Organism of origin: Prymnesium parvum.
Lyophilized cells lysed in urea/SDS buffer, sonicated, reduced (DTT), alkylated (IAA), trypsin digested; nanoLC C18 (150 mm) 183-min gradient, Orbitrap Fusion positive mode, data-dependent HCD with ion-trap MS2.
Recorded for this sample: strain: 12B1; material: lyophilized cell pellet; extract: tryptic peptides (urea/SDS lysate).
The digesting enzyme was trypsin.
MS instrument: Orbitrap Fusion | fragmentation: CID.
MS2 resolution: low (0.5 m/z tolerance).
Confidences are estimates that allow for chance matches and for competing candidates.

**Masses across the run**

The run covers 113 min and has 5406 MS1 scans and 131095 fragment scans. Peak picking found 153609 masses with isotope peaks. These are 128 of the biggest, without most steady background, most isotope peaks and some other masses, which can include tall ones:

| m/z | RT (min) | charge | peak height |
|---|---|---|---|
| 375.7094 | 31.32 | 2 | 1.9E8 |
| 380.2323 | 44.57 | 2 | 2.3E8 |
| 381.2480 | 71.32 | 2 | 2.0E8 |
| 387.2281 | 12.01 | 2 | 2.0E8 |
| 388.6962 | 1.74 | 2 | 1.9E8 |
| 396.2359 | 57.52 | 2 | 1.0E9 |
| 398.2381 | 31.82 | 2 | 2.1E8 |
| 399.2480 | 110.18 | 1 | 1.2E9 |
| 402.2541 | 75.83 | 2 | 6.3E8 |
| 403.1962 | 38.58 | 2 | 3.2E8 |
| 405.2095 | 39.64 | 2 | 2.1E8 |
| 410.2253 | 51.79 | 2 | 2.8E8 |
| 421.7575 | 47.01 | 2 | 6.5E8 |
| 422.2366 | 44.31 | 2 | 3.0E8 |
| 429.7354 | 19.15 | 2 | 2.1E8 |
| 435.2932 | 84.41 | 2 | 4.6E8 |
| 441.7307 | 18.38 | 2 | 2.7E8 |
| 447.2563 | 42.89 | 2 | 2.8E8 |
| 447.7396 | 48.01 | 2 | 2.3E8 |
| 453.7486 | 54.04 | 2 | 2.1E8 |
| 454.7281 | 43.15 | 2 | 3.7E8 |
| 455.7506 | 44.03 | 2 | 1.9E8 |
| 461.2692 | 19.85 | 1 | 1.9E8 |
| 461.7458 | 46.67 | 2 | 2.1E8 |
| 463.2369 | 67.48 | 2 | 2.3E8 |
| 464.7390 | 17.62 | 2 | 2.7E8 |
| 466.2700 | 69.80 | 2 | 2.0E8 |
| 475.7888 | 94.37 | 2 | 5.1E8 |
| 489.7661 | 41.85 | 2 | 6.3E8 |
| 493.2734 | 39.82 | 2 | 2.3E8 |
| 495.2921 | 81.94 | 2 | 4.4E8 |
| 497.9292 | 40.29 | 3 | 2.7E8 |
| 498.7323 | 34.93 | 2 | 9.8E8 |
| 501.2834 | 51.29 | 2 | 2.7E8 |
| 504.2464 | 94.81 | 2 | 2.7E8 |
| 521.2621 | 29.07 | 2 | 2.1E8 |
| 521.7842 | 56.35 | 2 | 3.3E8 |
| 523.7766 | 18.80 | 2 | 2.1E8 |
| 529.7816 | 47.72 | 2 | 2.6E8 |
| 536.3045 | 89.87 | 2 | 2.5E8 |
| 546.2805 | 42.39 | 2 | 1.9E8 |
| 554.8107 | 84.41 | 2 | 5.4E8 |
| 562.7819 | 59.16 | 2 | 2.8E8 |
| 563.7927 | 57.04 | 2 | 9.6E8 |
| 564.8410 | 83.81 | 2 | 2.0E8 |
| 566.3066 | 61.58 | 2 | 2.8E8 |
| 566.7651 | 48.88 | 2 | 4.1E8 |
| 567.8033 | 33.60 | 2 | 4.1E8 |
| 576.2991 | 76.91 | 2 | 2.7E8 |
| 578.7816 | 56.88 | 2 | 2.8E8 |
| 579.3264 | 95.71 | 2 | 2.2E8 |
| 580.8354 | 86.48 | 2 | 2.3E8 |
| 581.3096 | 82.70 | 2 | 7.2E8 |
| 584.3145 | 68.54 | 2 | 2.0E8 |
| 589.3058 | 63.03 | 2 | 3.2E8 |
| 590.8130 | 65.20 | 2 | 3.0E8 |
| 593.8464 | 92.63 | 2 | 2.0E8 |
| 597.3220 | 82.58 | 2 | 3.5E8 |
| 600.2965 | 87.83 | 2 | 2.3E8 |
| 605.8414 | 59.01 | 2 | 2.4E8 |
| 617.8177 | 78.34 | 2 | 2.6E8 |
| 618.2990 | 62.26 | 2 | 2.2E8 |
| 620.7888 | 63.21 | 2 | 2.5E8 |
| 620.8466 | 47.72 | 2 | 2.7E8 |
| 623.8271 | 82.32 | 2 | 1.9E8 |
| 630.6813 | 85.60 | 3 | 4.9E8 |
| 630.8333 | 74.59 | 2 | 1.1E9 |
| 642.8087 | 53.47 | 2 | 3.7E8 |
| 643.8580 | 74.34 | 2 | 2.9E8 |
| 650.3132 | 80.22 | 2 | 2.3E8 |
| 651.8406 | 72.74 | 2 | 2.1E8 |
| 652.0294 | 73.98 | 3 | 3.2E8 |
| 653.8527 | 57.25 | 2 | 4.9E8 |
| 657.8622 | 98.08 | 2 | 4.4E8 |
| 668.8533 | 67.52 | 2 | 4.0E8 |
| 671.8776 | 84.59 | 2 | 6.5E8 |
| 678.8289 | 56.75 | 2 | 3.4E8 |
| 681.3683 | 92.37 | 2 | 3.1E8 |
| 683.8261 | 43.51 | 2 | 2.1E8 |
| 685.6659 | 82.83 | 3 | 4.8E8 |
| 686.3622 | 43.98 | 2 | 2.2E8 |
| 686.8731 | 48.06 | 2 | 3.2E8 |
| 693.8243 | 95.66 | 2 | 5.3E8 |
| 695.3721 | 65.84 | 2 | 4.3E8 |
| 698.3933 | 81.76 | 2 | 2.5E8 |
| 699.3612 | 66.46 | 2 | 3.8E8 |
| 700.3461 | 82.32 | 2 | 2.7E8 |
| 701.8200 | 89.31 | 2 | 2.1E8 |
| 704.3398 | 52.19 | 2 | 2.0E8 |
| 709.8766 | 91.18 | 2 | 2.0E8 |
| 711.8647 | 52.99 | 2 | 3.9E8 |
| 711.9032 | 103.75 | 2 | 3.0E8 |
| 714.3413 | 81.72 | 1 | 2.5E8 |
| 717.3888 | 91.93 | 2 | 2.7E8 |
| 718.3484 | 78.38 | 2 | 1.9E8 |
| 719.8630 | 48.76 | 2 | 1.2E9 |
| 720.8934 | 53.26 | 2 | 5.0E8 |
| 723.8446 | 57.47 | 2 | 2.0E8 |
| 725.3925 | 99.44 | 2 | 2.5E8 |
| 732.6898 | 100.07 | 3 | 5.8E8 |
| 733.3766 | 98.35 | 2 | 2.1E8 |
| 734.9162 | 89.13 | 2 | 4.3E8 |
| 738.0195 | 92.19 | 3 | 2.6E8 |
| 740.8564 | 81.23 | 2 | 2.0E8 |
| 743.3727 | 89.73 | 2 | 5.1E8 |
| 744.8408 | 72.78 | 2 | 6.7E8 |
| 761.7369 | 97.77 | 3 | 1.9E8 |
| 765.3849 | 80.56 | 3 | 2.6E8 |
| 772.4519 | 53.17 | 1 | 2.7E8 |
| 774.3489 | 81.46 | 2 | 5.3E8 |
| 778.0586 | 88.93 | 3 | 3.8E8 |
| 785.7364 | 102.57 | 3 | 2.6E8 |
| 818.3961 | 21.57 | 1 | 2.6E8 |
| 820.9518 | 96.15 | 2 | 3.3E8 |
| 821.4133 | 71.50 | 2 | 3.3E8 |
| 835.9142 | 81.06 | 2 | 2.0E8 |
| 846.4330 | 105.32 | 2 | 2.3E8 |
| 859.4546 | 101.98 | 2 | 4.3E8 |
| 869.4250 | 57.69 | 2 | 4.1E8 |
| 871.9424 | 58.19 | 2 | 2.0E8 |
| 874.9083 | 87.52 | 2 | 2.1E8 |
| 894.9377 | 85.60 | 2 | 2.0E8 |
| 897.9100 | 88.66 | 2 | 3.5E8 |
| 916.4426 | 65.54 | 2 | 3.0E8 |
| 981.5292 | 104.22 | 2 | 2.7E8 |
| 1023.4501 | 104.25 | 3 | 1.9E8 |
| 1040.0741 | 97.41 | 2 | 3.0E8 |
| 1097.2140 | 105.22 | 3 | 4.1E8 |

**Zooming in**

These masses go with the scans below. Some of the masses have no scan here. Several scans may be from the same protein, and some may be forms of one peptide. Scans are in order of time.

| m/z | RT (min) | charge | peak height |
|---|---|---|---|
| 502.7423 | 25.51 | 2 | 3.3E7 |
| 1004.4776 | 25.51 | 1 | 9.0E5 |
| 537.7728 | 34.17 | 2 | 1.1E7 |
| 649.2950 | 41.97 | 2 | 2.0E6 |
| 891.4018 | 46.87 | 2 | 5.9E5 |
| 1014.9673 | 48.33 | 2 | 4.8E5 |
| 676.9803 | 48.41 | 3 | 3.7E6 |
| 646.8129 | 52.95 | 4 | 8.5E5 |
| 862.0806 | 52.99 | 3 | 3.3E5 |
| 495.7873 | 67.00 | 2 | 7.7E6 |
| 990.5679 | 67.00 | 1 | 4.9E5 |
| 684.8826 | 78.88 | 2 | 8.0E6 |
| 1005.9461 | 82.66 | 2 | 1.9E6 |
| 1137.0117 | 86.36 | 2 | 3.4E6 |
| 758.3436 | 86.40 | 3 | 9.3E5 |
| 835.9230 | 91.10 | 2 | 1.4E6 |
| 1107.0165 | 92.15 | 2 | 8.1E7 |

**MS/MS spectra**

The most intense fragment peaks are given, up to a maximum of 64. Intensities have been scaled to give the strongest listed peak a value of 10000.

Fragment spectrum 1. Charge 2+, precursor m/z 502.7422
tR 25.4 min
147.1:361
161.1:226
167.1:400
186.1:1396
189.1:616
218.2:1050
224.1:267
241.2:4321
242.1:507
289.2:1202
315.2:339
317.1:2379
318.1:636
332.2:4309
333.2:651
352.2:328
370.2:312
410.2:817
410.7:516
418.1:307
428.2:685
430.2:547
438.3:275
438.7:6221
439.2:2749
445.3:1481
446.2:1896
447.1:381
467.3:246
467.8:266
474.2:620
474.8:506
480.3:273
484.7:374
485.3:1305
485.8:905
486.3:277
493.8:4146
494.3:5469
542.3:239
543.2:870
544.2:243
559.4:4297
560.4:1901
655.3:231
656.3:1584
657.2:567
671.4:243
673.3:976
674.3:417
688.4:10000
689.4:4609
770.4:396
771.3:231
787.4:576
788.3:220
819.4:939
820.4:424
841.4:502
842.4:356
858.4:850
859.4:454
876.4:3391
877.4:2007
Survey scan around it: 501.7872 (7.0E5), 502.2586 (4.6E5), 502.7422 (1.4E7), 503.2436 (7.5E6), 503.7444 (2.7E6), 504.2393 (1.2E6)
Explained peaks:
mz,ion
147.1,y1 +K
218.2,y2 +A
332.2,y3 +N
445.3,y4 +I
559.4,y5 +N
688.4,y6 +E
819.4,y7 +M
410.2,y7^2+
876.4,y8 +G
438.7,y8^2+
186.1,b3 +GAG
317.1,b4 +M
446.2,b5 +E
673.3,b7 +NI
787.4,b8 +N
858.4,b9 +A
315.2,y3-NH3
671.4,y6-NH3
543.2,b6-NH3
655.3,b7-H2O
656.3,b7-NH3
770.4,b8-NH3
841.4,b9-NH3
289.2,a4
493.8,parent-H2O^2+
447.1,b5 M+1
544.2,b6-NH3 M+1
560.4,y5 M+1
657.2,b7-NH3 M+1
674.3,b7 M+1
689.4,y6 M+1
771.3,b8-NH3 M+1
788.3,b8 M+1
820.4,y7 M+1
877.4,y8 M+1
Candidates, best first:
- GAGMENINAK - almost certain, 99%
From: Ribosomal protein eL8/eL30/eS12/Gadd45 domain-containing protein (AB1Y20_007858, A0AB34IT12)

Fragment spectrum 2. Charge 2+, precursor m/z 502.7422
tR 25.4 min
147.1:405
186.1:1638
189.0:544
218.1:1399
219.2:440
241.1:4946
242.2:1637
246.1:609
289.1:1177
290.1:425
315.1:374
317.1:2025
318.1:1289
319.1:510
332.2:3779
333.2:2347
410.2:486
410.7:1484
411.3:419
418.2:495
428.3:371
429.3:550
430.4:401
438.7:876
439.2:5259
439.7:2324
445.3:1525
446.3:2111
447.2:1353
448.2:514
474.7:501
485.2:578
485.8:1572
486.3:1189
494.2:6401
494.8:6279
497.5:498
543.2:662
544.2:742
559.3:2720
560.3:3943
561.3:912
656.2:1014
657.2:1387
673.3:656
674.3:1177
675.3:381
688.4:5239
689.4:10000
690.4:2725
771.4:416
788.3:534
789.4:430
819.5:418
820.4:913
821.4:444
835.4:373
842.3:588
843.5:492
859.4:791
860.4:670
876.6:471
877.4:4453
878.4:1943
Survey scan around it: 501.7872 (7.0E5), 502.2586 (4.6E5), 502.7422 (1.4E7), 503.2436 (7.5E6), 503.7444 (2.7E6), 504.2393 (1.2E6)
The same precursor as scan 1 and at about the same time. Shared peaks include that scan's y3, y4, y5, y6, y7, y7^2+, y8 and y8^2+.
Explained peaks:
mz,ion
147.1,y1 +K
218.1,y2 +A
332.2,y3 +N
445.3,y4 +I
559.3,y5 +N
688.4,y6 +E
819.5,y7 +M
410.2,y7^2+
876.6,y8 +G
438.7,y8^2+
186.1,b3 +GAG
317.1,b4 +M
446.3,b5 +E
560.3,b6 +N
673.3,b7 +I
859.4,y8-NH3
543.2,b6-NH3
656.2,b7-NH3
289.1,a4
494.2,parent-H2O^2+
561.3,b6 M+1
Candidates, best first:
- GAGMENINAK - almost certain, 99%
From: Ribosomal protein eL8/eL30/eS12/Gadd45 domain-containing protein (AB1Y20_007858, A0AB34IT12)

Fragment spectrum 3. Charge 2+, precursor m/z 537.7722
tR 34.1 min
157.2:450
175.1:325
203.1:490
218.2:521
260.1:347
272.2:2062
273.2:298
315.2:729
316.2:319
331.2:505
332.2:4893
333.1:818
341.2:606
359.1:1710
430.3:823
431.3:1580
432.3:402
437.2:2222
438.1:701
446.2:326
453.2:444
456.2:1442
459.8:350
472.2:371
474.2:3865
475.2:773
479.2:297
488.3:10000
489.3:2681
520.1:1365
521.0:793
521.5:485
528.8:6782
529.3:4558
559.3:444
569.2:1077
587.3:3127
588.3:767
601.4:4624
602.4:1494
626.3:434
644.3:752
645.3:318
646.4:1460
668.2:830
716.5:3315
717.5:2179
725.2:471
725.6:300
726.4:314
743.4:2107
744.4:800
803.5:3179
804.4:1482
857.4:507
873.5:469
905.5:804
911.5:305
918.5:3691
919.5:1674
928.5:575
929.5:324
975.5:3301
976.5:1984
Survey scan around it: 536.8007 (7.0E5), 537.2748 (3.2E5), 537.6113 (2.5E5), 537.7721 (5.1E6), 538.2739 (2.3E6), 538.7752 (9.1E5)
Explained peaks:
mz,ion
218.2,y2 +AK
332.2,y3 +N
431.3,y4 +V
488.3,y5 +G
601.4,y6 +L
716.5,y7 +D
803.5,y8 +S
918.5,y9 +D
459.8,y9^2+
975.5,y10 +G
157.2,b2 +VG
272.2,b3 +D
359.1,b4 +S
474.2,b5 +D
587.3,b6 +L
644.3,b7 +G
743.4,b8 +V
857.4,b9 +N
928.5,b10 +A
315.2,y3-NH3
341.2,b4-H2O
456.2,b5-H2O
569.2,b6-H2O
626.3,b7-H2O
911.5,b10-NH3
331.2,a4
559.3,a6
528.8,parent-H2O^2+
432.3,y4 M+1
475.2,b5 M+1
489.3,y5 M+1
588.3,b6 M+1
602.4,y6 M+1
645.3,b7 M+1
744.4,b8 M+1
804.4,y8 M+1
919.5,y9 M+1
929.5,b10 M+1
976.5,y10 M+1
Candidates, best first:
- VGDSDLGVNAK - almost certain, 99%
From: 4a-hydroxytetrahydrobiopterin dehydratase (AB1Y20_013313, A0AB34INY4)

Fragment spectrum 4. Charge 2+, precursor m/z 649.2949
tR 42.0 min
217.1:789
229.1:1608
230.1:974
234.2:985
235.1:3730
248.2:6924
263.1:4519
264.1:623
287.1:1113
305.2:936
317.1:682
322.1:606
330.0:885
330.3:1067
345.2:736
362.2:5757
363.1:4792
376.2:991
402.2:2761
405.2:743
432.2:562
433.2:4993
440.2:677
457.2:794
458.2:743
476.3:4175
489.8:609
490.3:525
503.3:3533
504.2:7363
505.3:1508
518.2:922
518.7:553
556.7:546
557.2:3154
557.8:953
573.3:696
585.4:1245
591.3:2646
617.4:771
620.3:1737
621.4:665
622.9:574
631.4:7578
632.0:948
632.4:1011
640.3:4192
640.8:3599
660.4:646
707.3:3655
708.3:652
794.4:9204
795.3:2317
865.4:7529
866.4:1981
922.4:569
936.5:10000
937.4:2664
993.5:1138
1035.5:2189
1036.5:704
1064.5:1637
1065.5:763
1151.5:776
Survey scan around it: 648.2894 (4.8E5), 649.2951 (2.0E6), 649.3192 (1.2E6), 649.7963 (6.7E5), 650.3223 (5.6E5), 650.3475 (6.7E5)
Explained peaks:
mz,ion
234.2,y2 +SK
305.2,y3 +A
376.2,y4 +A
505.3,y5 +E
620.3,y6 +D
707.3,y7 +S
794.4,y8 +S
865.4,y9 +A
936.5,y10 +A
1035.5,y11 +V
518.2,y11^2+
263.1,b2 +DF
362.2,b3 +V
504.2,b5 +AA
591.3,b6 +S
922.4,b9 +SDE
993.5,b10 +A
1064.5,b11 +A
1151.5,b12 +S
217.1,y2-NH3
573.3,b6-H2O
660.4,b7-H2O
235.1,a2
405.2,a4
476.3,a5
433.2,b4 or y9^2+
640.3,parent-H2O^2+
621.4,y6 M+1
708.3,y7 M+1
795.3,y8 M+1
866.4,y9 M+1
937.4,y10 M+1
1065.5,b11 M+1
Candidates, best first:
- DFVAASSDEAASK - almost certain, 99%
From: Thiopurine S-methyltransferase (AB1Y20_002219, A0AB34J8I2)

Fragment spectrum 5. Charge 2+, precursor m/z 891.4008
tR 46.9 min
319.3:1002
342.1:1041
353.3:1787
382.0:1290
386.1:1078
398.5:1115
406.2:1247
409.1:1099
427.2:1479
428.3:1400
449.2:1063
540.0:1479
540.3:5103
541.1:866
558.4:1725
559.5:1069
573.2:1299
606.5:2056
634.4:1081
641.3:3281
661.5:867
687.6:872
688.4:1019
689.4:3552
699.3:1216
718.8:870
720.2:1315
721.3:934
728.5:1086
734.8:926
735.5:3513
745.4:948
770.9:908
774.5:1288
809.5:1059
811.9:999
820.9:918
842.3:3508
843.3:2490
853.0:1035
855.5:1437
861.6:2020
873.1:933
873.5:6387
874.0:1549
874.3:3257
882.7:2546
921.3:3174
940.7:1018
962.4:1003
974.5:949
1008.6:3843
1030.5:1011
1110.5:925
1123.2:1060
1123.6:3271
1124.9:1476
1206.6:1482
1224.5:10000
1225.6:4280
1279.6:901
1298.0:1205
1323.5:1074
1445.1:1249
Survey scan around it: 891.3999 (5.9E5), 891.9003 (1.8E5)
Explained peaks:
mz,ion
319.3,y3 +TAK
406.2,y4 +S
606.5,y6 +EA
735.5,y7 +E
921.3,y9 +SV
1008.6,y10 +S
1123.6,y11 +D
1224.5,y12 +T
558.4,b6
774.5,b8 +TD
861.6,b9 +S
1206.6,y12-H2O
427.2,b5-H2O
540.3,b6-H2O
641.3,b7-H2O
1030.5,b11-NH3
882.7,parent-H2O^2+
541.1,b6-H2O M+1
1225.6,y12 M+1
Candidates, best first:
- EGGSNITDSSVEEASTAK - highly likely, 90%
From: PH domain-containing protein (AB1Y20_001202, A0AB34KBB2)

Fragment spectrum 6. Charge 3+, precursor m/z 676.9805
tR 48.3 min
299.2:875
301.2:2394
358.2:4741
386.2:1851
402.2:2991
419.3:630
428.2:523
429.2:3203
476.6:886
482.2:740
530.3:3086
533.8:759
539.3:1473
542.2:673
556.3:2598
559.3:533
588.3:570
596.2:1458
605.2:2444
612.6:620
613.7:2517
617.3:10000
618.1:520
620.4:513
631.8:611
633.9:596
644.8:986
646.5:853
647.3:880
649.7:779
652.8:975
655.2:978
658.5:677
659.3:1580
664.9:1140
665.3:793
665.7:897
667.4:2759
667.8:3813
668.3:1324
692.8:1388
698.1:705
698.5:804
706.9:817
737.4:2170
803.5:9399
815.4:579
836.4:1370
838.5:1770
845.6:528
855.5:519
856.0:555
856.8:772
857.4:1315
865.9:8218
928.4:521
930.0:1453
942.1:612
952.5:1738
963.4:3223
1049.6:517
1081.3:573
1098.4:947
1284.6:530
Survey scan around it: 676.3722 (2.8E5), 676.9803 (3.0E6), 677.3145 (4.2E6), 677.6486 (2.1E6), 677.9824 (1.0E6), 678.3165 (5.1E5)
Explained peaks:
mz,ion
301.2,y3 +PGK
358.2,y4 +G
429.2,y5 +A
530.3,y6 +T
617.3,y7 +S
803.5,y8 +W
402.2,y8^2+
963.4,y9 +C(+57.02)
482.2,y9^2+
596.2,y11^2+ +NN
631.8,y12^2+ +A
737.4,y15^2+ +PGG
865.9,y17^2+ +PC(+57.02)
930.0,y18^2+ +K
299.2,b3 +GLK
556.3,b5 +PC(+57.02)
838.5,b9
952.5,b10 +N
476.6,b10^2+
533.8,b11^2+ +N
613.7,b12^2+ +C(+57.02)
706.9,b13^2+ +W
836.4,b16^2+ +STA
942.1,b19^2+ +GPG
856.0,b17-H2O^2+
539.3,y10^2+ or b5-NH3
605.2,b12-NH3^2+ or b12-H2O^2+
Candidates, best first:
- GLKPC(+57.02)PGGANNC(+57.02)WSTAGPGK - almost certain, 99%
From: 4a-hydroxytetrahydrobiopterin dehydratase (AB1Y20_013313, A0AB34INY4)

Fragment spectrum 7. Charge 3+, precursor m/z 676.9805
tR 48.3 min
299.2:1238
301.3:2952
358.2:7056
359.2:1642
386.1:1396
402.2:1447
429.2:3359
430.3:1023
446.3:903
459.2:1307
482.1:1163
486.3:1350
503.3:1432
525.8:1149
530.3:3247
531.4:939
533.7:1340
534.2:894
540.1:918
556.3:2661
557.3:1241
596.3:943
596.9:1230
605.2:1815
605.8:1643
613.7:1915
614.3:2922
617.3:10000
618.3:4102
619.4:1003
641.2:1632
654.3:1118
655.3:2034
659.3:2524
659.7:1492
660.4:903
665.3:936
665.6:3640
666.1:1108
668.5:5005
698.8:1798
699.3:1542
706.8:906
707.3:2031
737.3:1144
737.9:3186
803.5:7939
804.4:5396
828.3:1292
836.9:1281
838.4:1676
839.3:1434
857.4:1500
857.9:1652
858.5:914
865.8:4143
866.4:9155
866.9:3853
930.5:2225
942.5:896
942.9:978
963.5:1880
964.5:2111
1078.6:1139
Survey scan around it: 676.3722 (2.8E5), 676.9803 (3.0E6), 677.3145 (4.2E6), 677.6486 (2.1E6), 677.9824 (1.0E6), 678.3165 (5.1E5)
The same precursor as scan 6 and at about the same time. The peaks in common include scan 6's y6, y7, y8, y8^2+, y9, y11^2+, y15^2+ and y17^2+.
Explained peaks:
mz,ion
301.3,y3 +PGK
358.2,y4 +G
429.2,y5 +A
530.3,y6 +T
617.3,y7 +S
803.5,y8 +W
402.2,y8^2+
963.5,y9 +C(+57.02)
596.3,y11^2+ +NN
737.3,y15^2+
865.8,y17^2+ +PC(+57.02)
299.2,b3 +GLK
556.3,b5 +PC(+57.02)
838.4,b9
533.7,b11^2+ +NN
613.7,b12^2+ +C(+57.02)
706.8,b13^2+ +W
359.2,y4 M+1
430.3,y5 M+1
531.4,y6 M+1
557.3,b5 M+1
618.3,y7 M+1
Candidates, best first:
- GLKPC(+57.02)PGGANNC(+57.02)WSTAGPGK - almost certain, 99%
From: 4a-hydroxytetrahydrobiopterin dehydratase (AB1Y20_013313, A0AB34INY4)

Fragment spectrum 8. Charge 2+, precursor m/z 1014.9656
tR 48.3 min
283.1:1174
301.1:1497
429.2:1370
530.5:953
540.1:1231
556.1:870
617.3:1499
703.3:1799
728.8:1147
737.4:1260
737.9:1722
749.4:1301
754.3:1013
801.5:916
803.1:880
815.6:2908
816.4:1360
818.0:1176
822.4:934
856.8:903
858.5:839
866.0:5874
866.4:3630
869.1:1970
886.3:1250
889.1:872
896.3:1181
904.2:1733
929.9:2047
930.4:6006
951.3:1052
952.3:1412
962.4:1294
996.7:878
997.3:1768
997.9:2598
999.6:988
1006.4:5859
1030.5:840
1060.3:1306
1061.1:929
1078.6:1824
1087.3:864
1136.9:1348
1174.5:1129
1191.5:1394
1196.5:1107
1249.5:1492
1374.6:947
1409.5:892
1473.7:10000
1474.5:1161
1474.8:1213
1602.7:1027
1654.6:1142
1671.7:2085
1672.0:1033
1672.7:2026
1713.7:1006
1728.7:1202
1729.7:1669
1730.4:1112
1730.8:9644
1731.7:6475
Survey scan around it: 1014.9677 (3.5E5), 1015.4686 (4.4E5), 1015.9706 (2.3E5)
Same neutral mass as scan 6, at another charge and at about the same time. Recurring here: that scan's b10, y3, y5, y7, y15^2+, y17^2+ and y18^2+.
Explained peaks:
mz,ion
301.1,y3 +PGK
429.2,y5 +AG
617.3,y7 +ST
1191.5,y11
1473.7,y15
737.4,y15^2+
1730.8,y17 +PC(+57.02)
866.0,y17^2+
930.4,y18^2+ +K
952.3,b10
1671.7,b16
1728.7,b17 +G
283.1,y3-H2O
1174.5,y11-NH3
1713.7,y17-NH3
749.4,b8-H2O
1654.6,b16-NH3
1006.4,parent-H2O^2+
1474.5,y15 M+1
1731.7,y17 M+1
Candidates, best first:
- GLKPC(+57.02)PGGANNC(+57.02)WSTAGPGK - almost certain, 99%
From: 4a-hydroxytetrahydrobiopterin dehydratase (AB1Y20_013313, A0AB34INY4)

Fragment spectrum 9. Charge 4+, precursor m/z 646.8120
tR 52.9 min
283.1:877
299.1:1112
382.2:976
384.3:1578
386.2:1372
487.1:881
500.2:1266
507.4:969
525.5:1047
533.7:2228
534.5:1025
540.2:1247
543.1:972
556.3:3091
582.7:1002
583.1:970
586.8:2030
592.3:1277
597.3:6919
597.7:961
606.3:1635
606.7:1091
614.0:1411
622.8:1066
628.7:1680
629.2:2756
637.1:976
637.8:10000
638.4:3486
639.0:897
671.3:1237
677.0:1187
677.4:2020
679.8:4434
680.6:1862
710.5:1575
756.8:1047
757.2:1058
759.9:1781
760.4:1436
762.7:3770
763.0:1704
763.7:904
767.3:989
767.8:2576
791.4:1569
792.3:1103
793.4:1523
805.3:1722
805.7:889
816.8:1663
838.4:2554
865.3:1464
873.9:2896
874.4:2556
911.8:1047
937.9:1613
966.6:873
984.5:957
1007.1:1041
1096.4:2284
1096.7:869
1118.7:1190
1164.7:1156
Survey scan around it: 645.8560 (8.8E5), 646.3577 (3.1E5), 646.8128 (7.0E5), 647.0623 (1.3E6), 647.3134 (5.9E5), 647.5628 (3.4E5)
Relative to scan 6, the neutral mass is about 555.30 Da heavier. Shared peaks include that scan's b5 and b12^2+. Moved by the same mass, divided by the ion's charge: that scan's y5 to 984.5 (y10 here), y8^2+ to 679.8 (y13^2+ here), y9^2+ to 759.9 (y14^2+ here), y11^2+ to 873.9 (y16^2+ here).
Explained peaks:
mz,ion
984.5,y10
679.8,y13^2+ +WST
759.9,y14^2+ +C(+57.02)
873.9,y16^2+ +NN
937.9,y18^2+ +GA
556.3,b5
710.5,b7 +PG
767.3,b8 +G
384.3,b8^2+
614.0,b12^2+
865.3,b17^2+ or y16-H2O^2+
966.6,y19^2+ or y10-H2O
Candidates, best first:
- GLKPC(+57.02)PGGANNC(+57.02)WSTAGPGKNELAK - almost certain, 99%
From: 4a-hydroxytetrahydrobiopterin dehydratase (AB1Y20_013313, A0AB34INY4)

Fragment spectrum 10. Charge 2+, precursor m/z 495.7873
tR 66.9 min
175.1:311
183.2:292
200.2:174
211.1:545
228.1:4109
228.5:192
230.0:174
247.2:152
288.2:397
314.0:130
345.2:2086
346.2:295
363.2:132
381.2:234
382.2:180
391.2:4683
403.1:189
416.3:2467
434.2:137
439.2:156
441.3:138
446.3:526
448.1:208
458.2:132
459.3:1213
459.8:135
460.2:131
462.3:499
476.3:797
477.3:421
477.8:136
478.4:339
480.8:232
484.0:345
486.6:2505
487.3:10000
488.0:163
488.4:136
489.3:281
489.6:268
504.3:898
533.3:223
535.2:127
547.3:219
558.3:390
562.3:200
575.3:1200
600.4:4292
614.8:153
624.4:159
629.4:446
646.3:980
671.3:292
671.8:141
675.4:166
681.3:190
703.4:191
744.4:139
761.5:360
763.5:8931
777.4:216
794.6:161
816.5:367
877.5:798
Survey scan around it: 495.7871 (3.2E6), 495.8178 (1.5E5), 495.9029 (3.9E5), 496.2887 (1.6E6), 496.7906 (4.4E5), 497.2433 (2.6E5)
Explained peaks:
mz,ion
175.1,y1 +R
288.2,y2 +L
345.2,y3 +G
416.3,y4 +A
487.3,y5 +A
600.4,y6 +I
763.5,y7 +Y
877.5,y8 +N
228.1,b2 +IN
391.2,b3 +Y
504.3,b4 +I
575.3,b5 +A
646.3,b6 +A
816.5,b8 +GL
211.1,b2-NH3
558.3,b5-NH3
629.4,b6-NH3
476.3,a4
547.3,a5
486.6,parent-H2O^2+
Candidates, best first:
- INYIAAGLR - almost certain, 99%
From: 4a-hydroxytetrahydrobiopterin dehydratase (AB1Y20_013313, A0AB34INY4)

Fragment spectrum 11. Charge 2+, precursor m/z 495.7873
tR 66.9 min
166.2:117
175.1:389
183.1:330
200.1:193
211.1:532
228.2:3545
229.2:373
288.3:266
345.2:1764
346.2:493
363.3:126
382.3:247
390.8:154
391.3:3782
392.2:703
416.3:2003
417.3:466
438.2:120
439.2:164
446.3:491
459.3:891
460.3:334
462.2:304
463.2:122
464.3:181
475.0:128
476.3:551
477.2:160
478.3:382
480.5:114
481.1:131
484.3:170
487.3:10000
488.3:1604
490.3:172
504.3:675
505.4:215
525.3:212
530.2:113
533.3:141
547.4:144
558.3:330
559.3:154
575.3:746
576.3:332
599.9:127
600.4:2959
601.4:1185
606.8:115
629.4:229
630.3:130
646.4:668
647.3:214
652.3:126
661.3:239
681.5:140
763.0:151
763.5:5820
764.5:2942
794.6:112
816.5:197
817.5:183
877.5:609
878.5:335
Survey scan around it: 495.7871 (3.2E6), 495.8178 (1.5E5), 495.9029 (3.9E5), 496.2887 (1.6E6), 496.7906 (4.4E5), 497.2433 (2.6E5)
The same precursor as scan 10 and at about the same time. Recurring here: scan 10's b6, y1, y2, y3, y4, y6, y7 and y8.
Explained peaks:
mz,ion
175.1,y1 +R
288.3,y2 +L
345.2,y3 +G
416.3,y4 +A
600.4,y6 +IA
763.5,y7 +Y
382.3,y7^2+
877.5,y8 +N
228.2,b2 +IN
391.3,b3 +Y
504.3,b4 +I
575.3,b5 +A
646.4,b6 +A
211.1,b2-NH3
558.3,b5-NH3
629.4,b6-NH3
476.3,a4
392.2,b3 M+1
417.3,y4 M+1
505.4,b4 M+1
559.3,b5-NH3 M+1
576.3,b5 M+1
601.4,y6 M+1
647.3,b6 M+1
764.5,y7 M+1
878.5,y8 M+1
Candidates, best first:
- INYIAAGLR - almost certain, 99%
From: 4a-hydroxytetrahydrobiopterin dehydratase (AB1Y20_013313, A0AB34INY4)

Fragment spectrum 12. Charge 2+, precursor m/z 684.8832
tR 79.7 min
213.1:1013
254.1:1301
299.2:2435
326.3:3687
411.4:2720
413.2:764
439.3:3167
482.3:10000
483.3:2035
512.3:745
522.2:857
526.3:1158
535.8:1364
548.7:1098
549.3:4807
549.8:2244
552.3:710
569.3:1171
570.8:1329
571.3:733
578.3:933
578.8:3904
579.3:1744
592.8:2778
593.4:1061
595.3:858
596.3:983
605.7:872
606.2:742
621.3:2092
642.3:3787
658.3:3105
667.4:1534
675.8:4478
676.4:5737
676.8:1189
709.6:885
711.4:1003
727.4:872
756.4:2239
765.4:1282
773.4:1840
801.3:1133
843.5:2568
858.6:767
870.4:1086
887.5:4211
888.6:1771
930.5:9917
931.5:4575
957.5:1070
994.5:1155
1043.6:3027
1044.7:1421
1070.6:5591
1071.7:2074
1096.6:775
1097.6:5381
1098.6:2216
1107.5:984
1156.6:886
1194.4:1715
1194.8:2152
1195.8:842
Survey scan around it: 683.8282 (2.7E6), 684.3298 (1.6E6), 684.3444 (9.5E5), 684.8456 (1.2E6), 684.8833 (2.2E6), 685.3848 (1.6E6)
Explained peaks:
mz,ion
482.3,y4
642.3,y5 +C(+57.02)
756.4,y6 +N
843.5,y7 +S
930.5,y8 +S
1043.6,y9 +I
522.2,y9^2+
1156.6,y10 +L
578.8,y10^2+
213.1,b2 +LV
326.3,b3 +L
439.3,b4 +I
526.3,b5 +S
727.4,b7 +SN
887.5,b8 +C(+57.02)
413.2,y7-H2O^2+
595.3,b6-H2O
870.4,b8-NH3
411.4,a4
676.4,parent-H2O^2+
483.3,y4 M+1
888.6,b8 M+1
931.5,y8 M+1
1044.7,y9 M+1
Candidates, best first:
- LVLISSNC(+57.02)PPLR - almost certain, 99%
From: Ribosomal protein eL8/eL30/eS12/Gadd45 domain-containing protein (AB1Y20_007858, A0AB34IT12)

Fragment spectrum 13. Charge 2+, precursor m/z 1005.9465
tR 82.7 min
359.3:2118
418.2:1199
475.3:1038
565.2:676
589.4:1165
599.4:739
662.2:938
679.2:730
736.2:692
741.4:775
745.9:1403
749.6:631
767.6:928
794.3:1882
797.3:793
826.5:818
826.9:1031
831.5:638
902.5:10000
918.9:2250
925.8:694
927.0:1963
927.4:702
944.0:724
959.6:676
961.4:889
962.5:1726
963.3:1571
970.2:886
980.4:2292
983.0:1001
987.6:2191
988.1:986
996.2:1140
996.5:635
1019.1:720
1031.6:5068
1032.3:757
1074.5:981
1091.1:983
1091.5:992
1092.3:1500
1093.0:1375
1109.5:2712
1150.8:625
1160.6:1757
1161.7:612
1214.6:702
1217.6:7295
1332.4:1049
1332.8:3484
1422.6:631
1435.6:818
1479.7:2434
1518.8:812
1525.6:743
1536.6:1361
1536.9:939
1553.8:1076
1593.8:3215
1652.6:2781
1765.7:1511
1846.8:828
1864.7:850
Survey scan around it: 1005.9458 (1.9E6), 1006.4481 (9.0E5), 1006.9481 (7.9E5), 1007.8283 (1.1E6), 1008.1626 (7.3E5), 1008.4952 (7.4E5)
Explained peaks:
mz,ion
359.3,y3 +IVK
589.4,y5 +MV
902.5,y8 +PSE
1031.6,y9 +E
1160.6,y10 +E
1217.6,y11 +G
1332.8,y12 +D
1479.7,y13 +F
1536.9,y14 +G
1593.8,y15 +G
797.3,y15^2+
918.9,y17^2+ +NE
418.2,b4
475.3,b5 +G
679.2,b7 +GF
794.3,b8 +D
980.4,b10 +GE
1109.5,b11 +E
1422.6,b14 +PSE
1652.6,b16 +MV
1765.7,b17 +I
1864.7,b18 +V
1518.8,y14-H2O
662.2,b7-NH3
1092.3,b11-NH3
1536.6,b15-NH3
1846.8,b18-H2O
1525.6,a15
962.5,y18^2+ or b10-H2O
1161.7,y10 M+1
Candidates, best first:
- SSNEGGFDGEEPSEMVIVK - almost certain, 99%
From: Fibronectin type-III domain-containing protein (AB1Y20_011442, A0AB34ILV7)

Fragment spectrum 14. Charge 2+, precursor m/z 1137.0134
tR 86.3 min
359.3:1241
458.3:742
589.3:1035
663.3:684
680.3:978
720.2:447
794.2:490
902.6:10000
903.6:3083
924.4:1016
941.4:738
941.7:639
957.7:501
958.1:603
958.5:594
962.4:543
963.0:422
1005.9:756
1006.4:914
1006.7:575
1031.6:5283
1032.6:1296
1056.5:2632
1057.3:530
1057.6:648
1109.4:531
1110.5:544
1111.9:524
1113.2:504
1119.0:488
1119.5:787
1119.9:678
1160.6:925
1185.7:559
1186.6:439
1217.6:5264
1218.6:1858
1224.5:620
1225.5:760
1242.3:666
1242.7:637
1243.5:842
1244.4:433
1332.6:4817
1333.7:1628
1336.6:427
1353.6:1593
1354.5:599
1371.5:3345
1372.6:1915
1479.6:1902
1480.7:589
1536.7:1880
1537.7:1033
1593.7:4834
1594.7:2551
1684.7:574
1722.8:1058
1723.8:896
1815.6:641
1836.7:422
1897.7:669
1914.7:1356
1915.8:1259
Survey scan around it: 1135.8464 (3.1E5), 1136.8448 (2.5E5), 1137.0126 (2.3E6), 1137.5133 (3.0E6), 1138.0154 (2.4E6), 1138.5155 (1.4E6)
Compared with scan 13, the neutral mass is about 262.13 Da heavier. Recurring here: scan 13's y8, y9, y10, y11, y12, y13, y14 and y15. Moved by the same mass: scan 13's b4 to 680.3 (b6 here), b7 to 941.4 (b9 here), b8 to 1056.5 (b10 here), b10 to 1242.7 (b12 here), b11 to 1371.5 (b13 here).
Explained peaks:
mz,ion
359.3,y3 +IVK
458.3,y4 +V
589.3,y5 +M
902.6,y8 +PSE
1031.6,y9 +E
1160.6,y10 +E
1217.6,y11 +G
1332.6,y12 +D
1479.6,y13 +F
1536.7,y14 +G
1593.7,y15 +G
1722.8,y16 +E
962.4,y18^2+ +SN
1006.4,y19^2+ +S
680.3,b6
794.2,b8 +GG
941.4,b9 +F
1056.5,b10 +D
1242.7,b12 +GE
1371.5,b13 +E
1684.7,b16 +PSE
1815.6,b17 +M
1914.7,b18 +V
663.3,b6-NH3
720.2,b7-NH3
924.4,b9-NH3
1224.5,b12-H2O
1225.5,b12-NH3
1353.6,b13-H2O
1897.7,b18-NH3
903.6,y8 M+1
1032.6,y9 M+1
1218.6,y11 M+1
1333.7,y12 M+1
1372.6,b13 M+1
1480.7,y13 M+1
1537.7,y14 M+1
1594.7,y15 M+1
1723.8,y16 M+1
1915.8,b18 M+1
Candidates, best first:
- VYSSNEGGFDGEEPSEMVIVK - almost certain, 99%
From: Fibronectin type-III domain-containing protein (AB1Y20_011442, A0AB34ILV7)

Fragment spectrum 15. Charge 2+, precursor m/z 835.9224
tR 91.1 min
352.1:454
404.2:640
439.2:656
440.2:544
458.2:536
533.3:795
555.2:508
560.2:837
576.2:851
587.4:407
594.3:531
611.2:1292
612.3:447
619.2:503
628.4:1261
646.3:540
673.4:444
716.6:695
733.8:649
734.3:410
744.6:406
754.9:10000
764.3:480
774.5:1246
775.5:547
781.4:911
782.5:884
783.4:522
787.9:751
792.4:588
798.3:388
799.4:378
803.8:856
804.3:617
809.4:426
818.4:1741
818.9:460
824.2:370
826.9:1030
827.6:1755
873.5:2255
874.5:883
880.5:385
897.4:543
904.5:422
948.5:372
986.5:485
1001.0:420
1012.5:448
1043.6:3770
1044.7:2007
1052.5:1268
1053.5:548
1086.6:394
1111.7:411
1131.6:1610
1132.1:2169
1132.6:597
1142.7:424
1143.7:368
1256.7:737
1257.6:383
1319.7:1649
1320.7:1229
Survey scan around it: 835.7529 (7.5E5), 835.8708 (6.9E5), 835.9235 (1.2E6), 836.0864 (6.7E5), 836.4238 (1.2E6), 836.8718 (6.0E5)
Explained peaks:
mz,ion
404.2,y3 +WAK
533.3,y4 +E
646.3,y5 +L
774.5,y6 +Q
873.5,y7 +V
986.5,y8 +I
1043.6,y9 +G
1142.7,y10 +V
1256.7,y11 +N
897.4,b9
611.2,b6-NH3
781.4,b8-NH3
880.5,b9-NH3
628.4,b6 or y5-H2O
826.9,parent-H2O^2+
612.3,b6-NH3 M+1
775.5,y6 M+1
874.5,y7 M+1
1044.7,y9 M+1
1143.7,y10 M+1
1257.6,y11 M+1
Candidates, best first:
- GNNENVGIVQLEWAK - almost certain, 99%
From: Fibronectin type-III domain-containing protein (AB1Y20_011442, A0AB34ILV7)

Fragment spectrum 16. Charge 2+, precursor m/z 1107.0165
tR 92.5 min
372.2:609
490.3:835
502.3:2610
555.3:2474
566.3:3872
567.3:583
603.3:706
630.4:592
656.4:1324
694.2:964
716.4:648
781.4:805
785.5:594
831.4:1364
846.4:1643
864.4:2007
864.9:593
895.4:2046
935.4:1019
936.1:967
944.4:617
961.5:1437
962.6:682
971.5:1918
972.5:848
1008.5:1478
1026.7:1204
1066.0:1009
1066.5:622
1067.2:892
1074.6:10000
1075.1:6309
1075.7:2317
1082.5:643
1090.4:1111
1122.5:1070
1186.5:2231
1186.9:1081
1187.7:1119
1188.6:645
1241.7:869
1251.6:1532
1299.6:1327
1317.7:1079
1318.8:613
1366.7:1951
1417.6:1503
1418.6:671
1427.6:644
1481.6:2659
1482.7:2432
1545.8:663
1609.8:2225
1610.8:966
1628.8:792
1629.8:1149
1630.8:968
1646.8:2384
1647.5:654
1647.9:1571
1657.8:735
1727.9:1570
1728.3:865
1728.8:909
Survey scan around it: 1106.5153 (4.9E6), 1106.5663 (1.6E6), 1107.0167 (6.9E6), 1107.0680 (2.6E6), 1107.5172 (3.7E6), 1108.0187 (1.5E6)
Explained peaks: -
Candidates, best first: no confident match

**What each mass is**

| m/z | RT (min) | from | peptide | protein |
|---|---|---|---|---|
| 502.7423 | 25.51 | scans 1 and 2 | GAGMENINAK | Ribosomal protein eL8/eL30/eS12/Gadd45 domain-containing protein (A0AB34IT12) |
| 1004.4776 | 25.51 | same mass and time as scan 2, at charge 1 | GAGMENINAK | Ribosomal protein eL8/eL30/eS12/Gadd45 domain-containing protein (A0AB34IT12) |
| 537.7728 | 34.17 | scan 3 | VGDSDLGVNAK | 4a-hydroxytetrahydrobiopterin dehydratase (A0AB34INY4) |
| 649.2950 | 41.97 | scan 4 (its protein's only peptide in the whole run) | DFVAASSDEAASK | Thiopurine S-methyltransferase (A0AB34J8I2) (rests on one peptide) |
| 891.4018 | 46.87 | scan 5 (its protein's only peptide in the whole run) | EGGSNITDSSVEEASTAK | PH domain-containing protein (A0AB34KBB2) (rests on one peptide) |
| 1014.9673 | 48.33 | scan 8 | GLKPC(+57.02)PGGANNC(+57.02)WSTAGPGK | 4a-hydroxytetrahydrobiopterin dehydratase (A0AB34INY4) |
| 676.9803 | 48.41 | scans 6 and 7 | GLKPC(+57.02)PGGANNC(+57.02)WSTAGPGK | 4a-hydroxytetrahydrobiopterin dehydratase (A0AB34INY4) |
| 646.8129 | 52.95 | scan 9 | GLKPC(+57.02)PGGANNC(+57.02)WSTAGPGKNELAK | 4a-hydroxytetrahydrobiopterin dehydratase (A0AB34INY4) |
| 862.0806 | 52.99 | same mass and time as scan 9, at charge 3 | GLKPC(+57.02)PGGANNC(+57.02)WSTAGPGKNELAK | 4a-hydroxytetrahydrobiopterin dehydratase (A0AB34INY4) |
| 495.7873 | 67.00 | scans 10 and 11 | INYIAAGLR | 4a-hydroxytetrahydrobiopterin dehydratase (A0AB34INY4) |
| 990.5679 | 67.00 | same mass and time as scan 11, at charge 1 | INYIAAGLR | 4a-hydroxytetrahydrobiopterin dehydratase (A0AB34INY4) |
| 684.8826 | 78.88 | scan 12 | LVLISSNC(+57.02)PPLR | Ribosomal protein eL8/eL30/eS12/Gadd45 domain-containing protein (A0AB34IT12) |
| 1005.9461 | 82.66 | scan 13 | SSNEGGFDGEEPSEMVIVK | Fibronectin type-III domain-containing protein (A0AB34ILV7) |
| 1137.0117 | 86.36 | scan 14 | VYSSNEGGFDGEEPSEMVIVK | Fibronectin type-III domain-containing protein (A0AB34ILV7) |
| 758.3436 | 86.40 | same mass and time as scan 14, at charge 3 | VYSSNEGGFDGEEPSEMVIVK | Fibronectin type-III domain-containing protein (A0AB34ILV7) |
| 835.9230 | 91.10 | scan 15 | GNNENVGIVQLEWAK | Fibronectin type-III domain-containing protein (A0AB34ILV7) |
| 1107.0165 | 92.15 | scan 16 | no label | - |

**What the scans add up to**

- Scans 1, 2 and 12: 2 peptides of Ribosomal protein eL8/eL30/eS12/Gadd45 domain-containing protein (AB1Y20_007858, A0AB34IT12). These scans cover residues 13-22 and 50-61 of its 117 residues.
- Scans 3, 6, 7, 8, 9, 10 and 11: 4 peptides of 4a-hydroxytetrahydrobiopterin dehydratase (AB1Y20_013313, A0AB34INY4). These scans cover residues 47-71, 162-172 and 174-182 of its 193 residues.
- Scans 13, 14 and 15: 3 peptides of Fibronectin type-III domain-containing protein (AB1Y20_011442, A0AB34ILV7). These scans cover residues 666-680 and 750-770 of its 834 residues.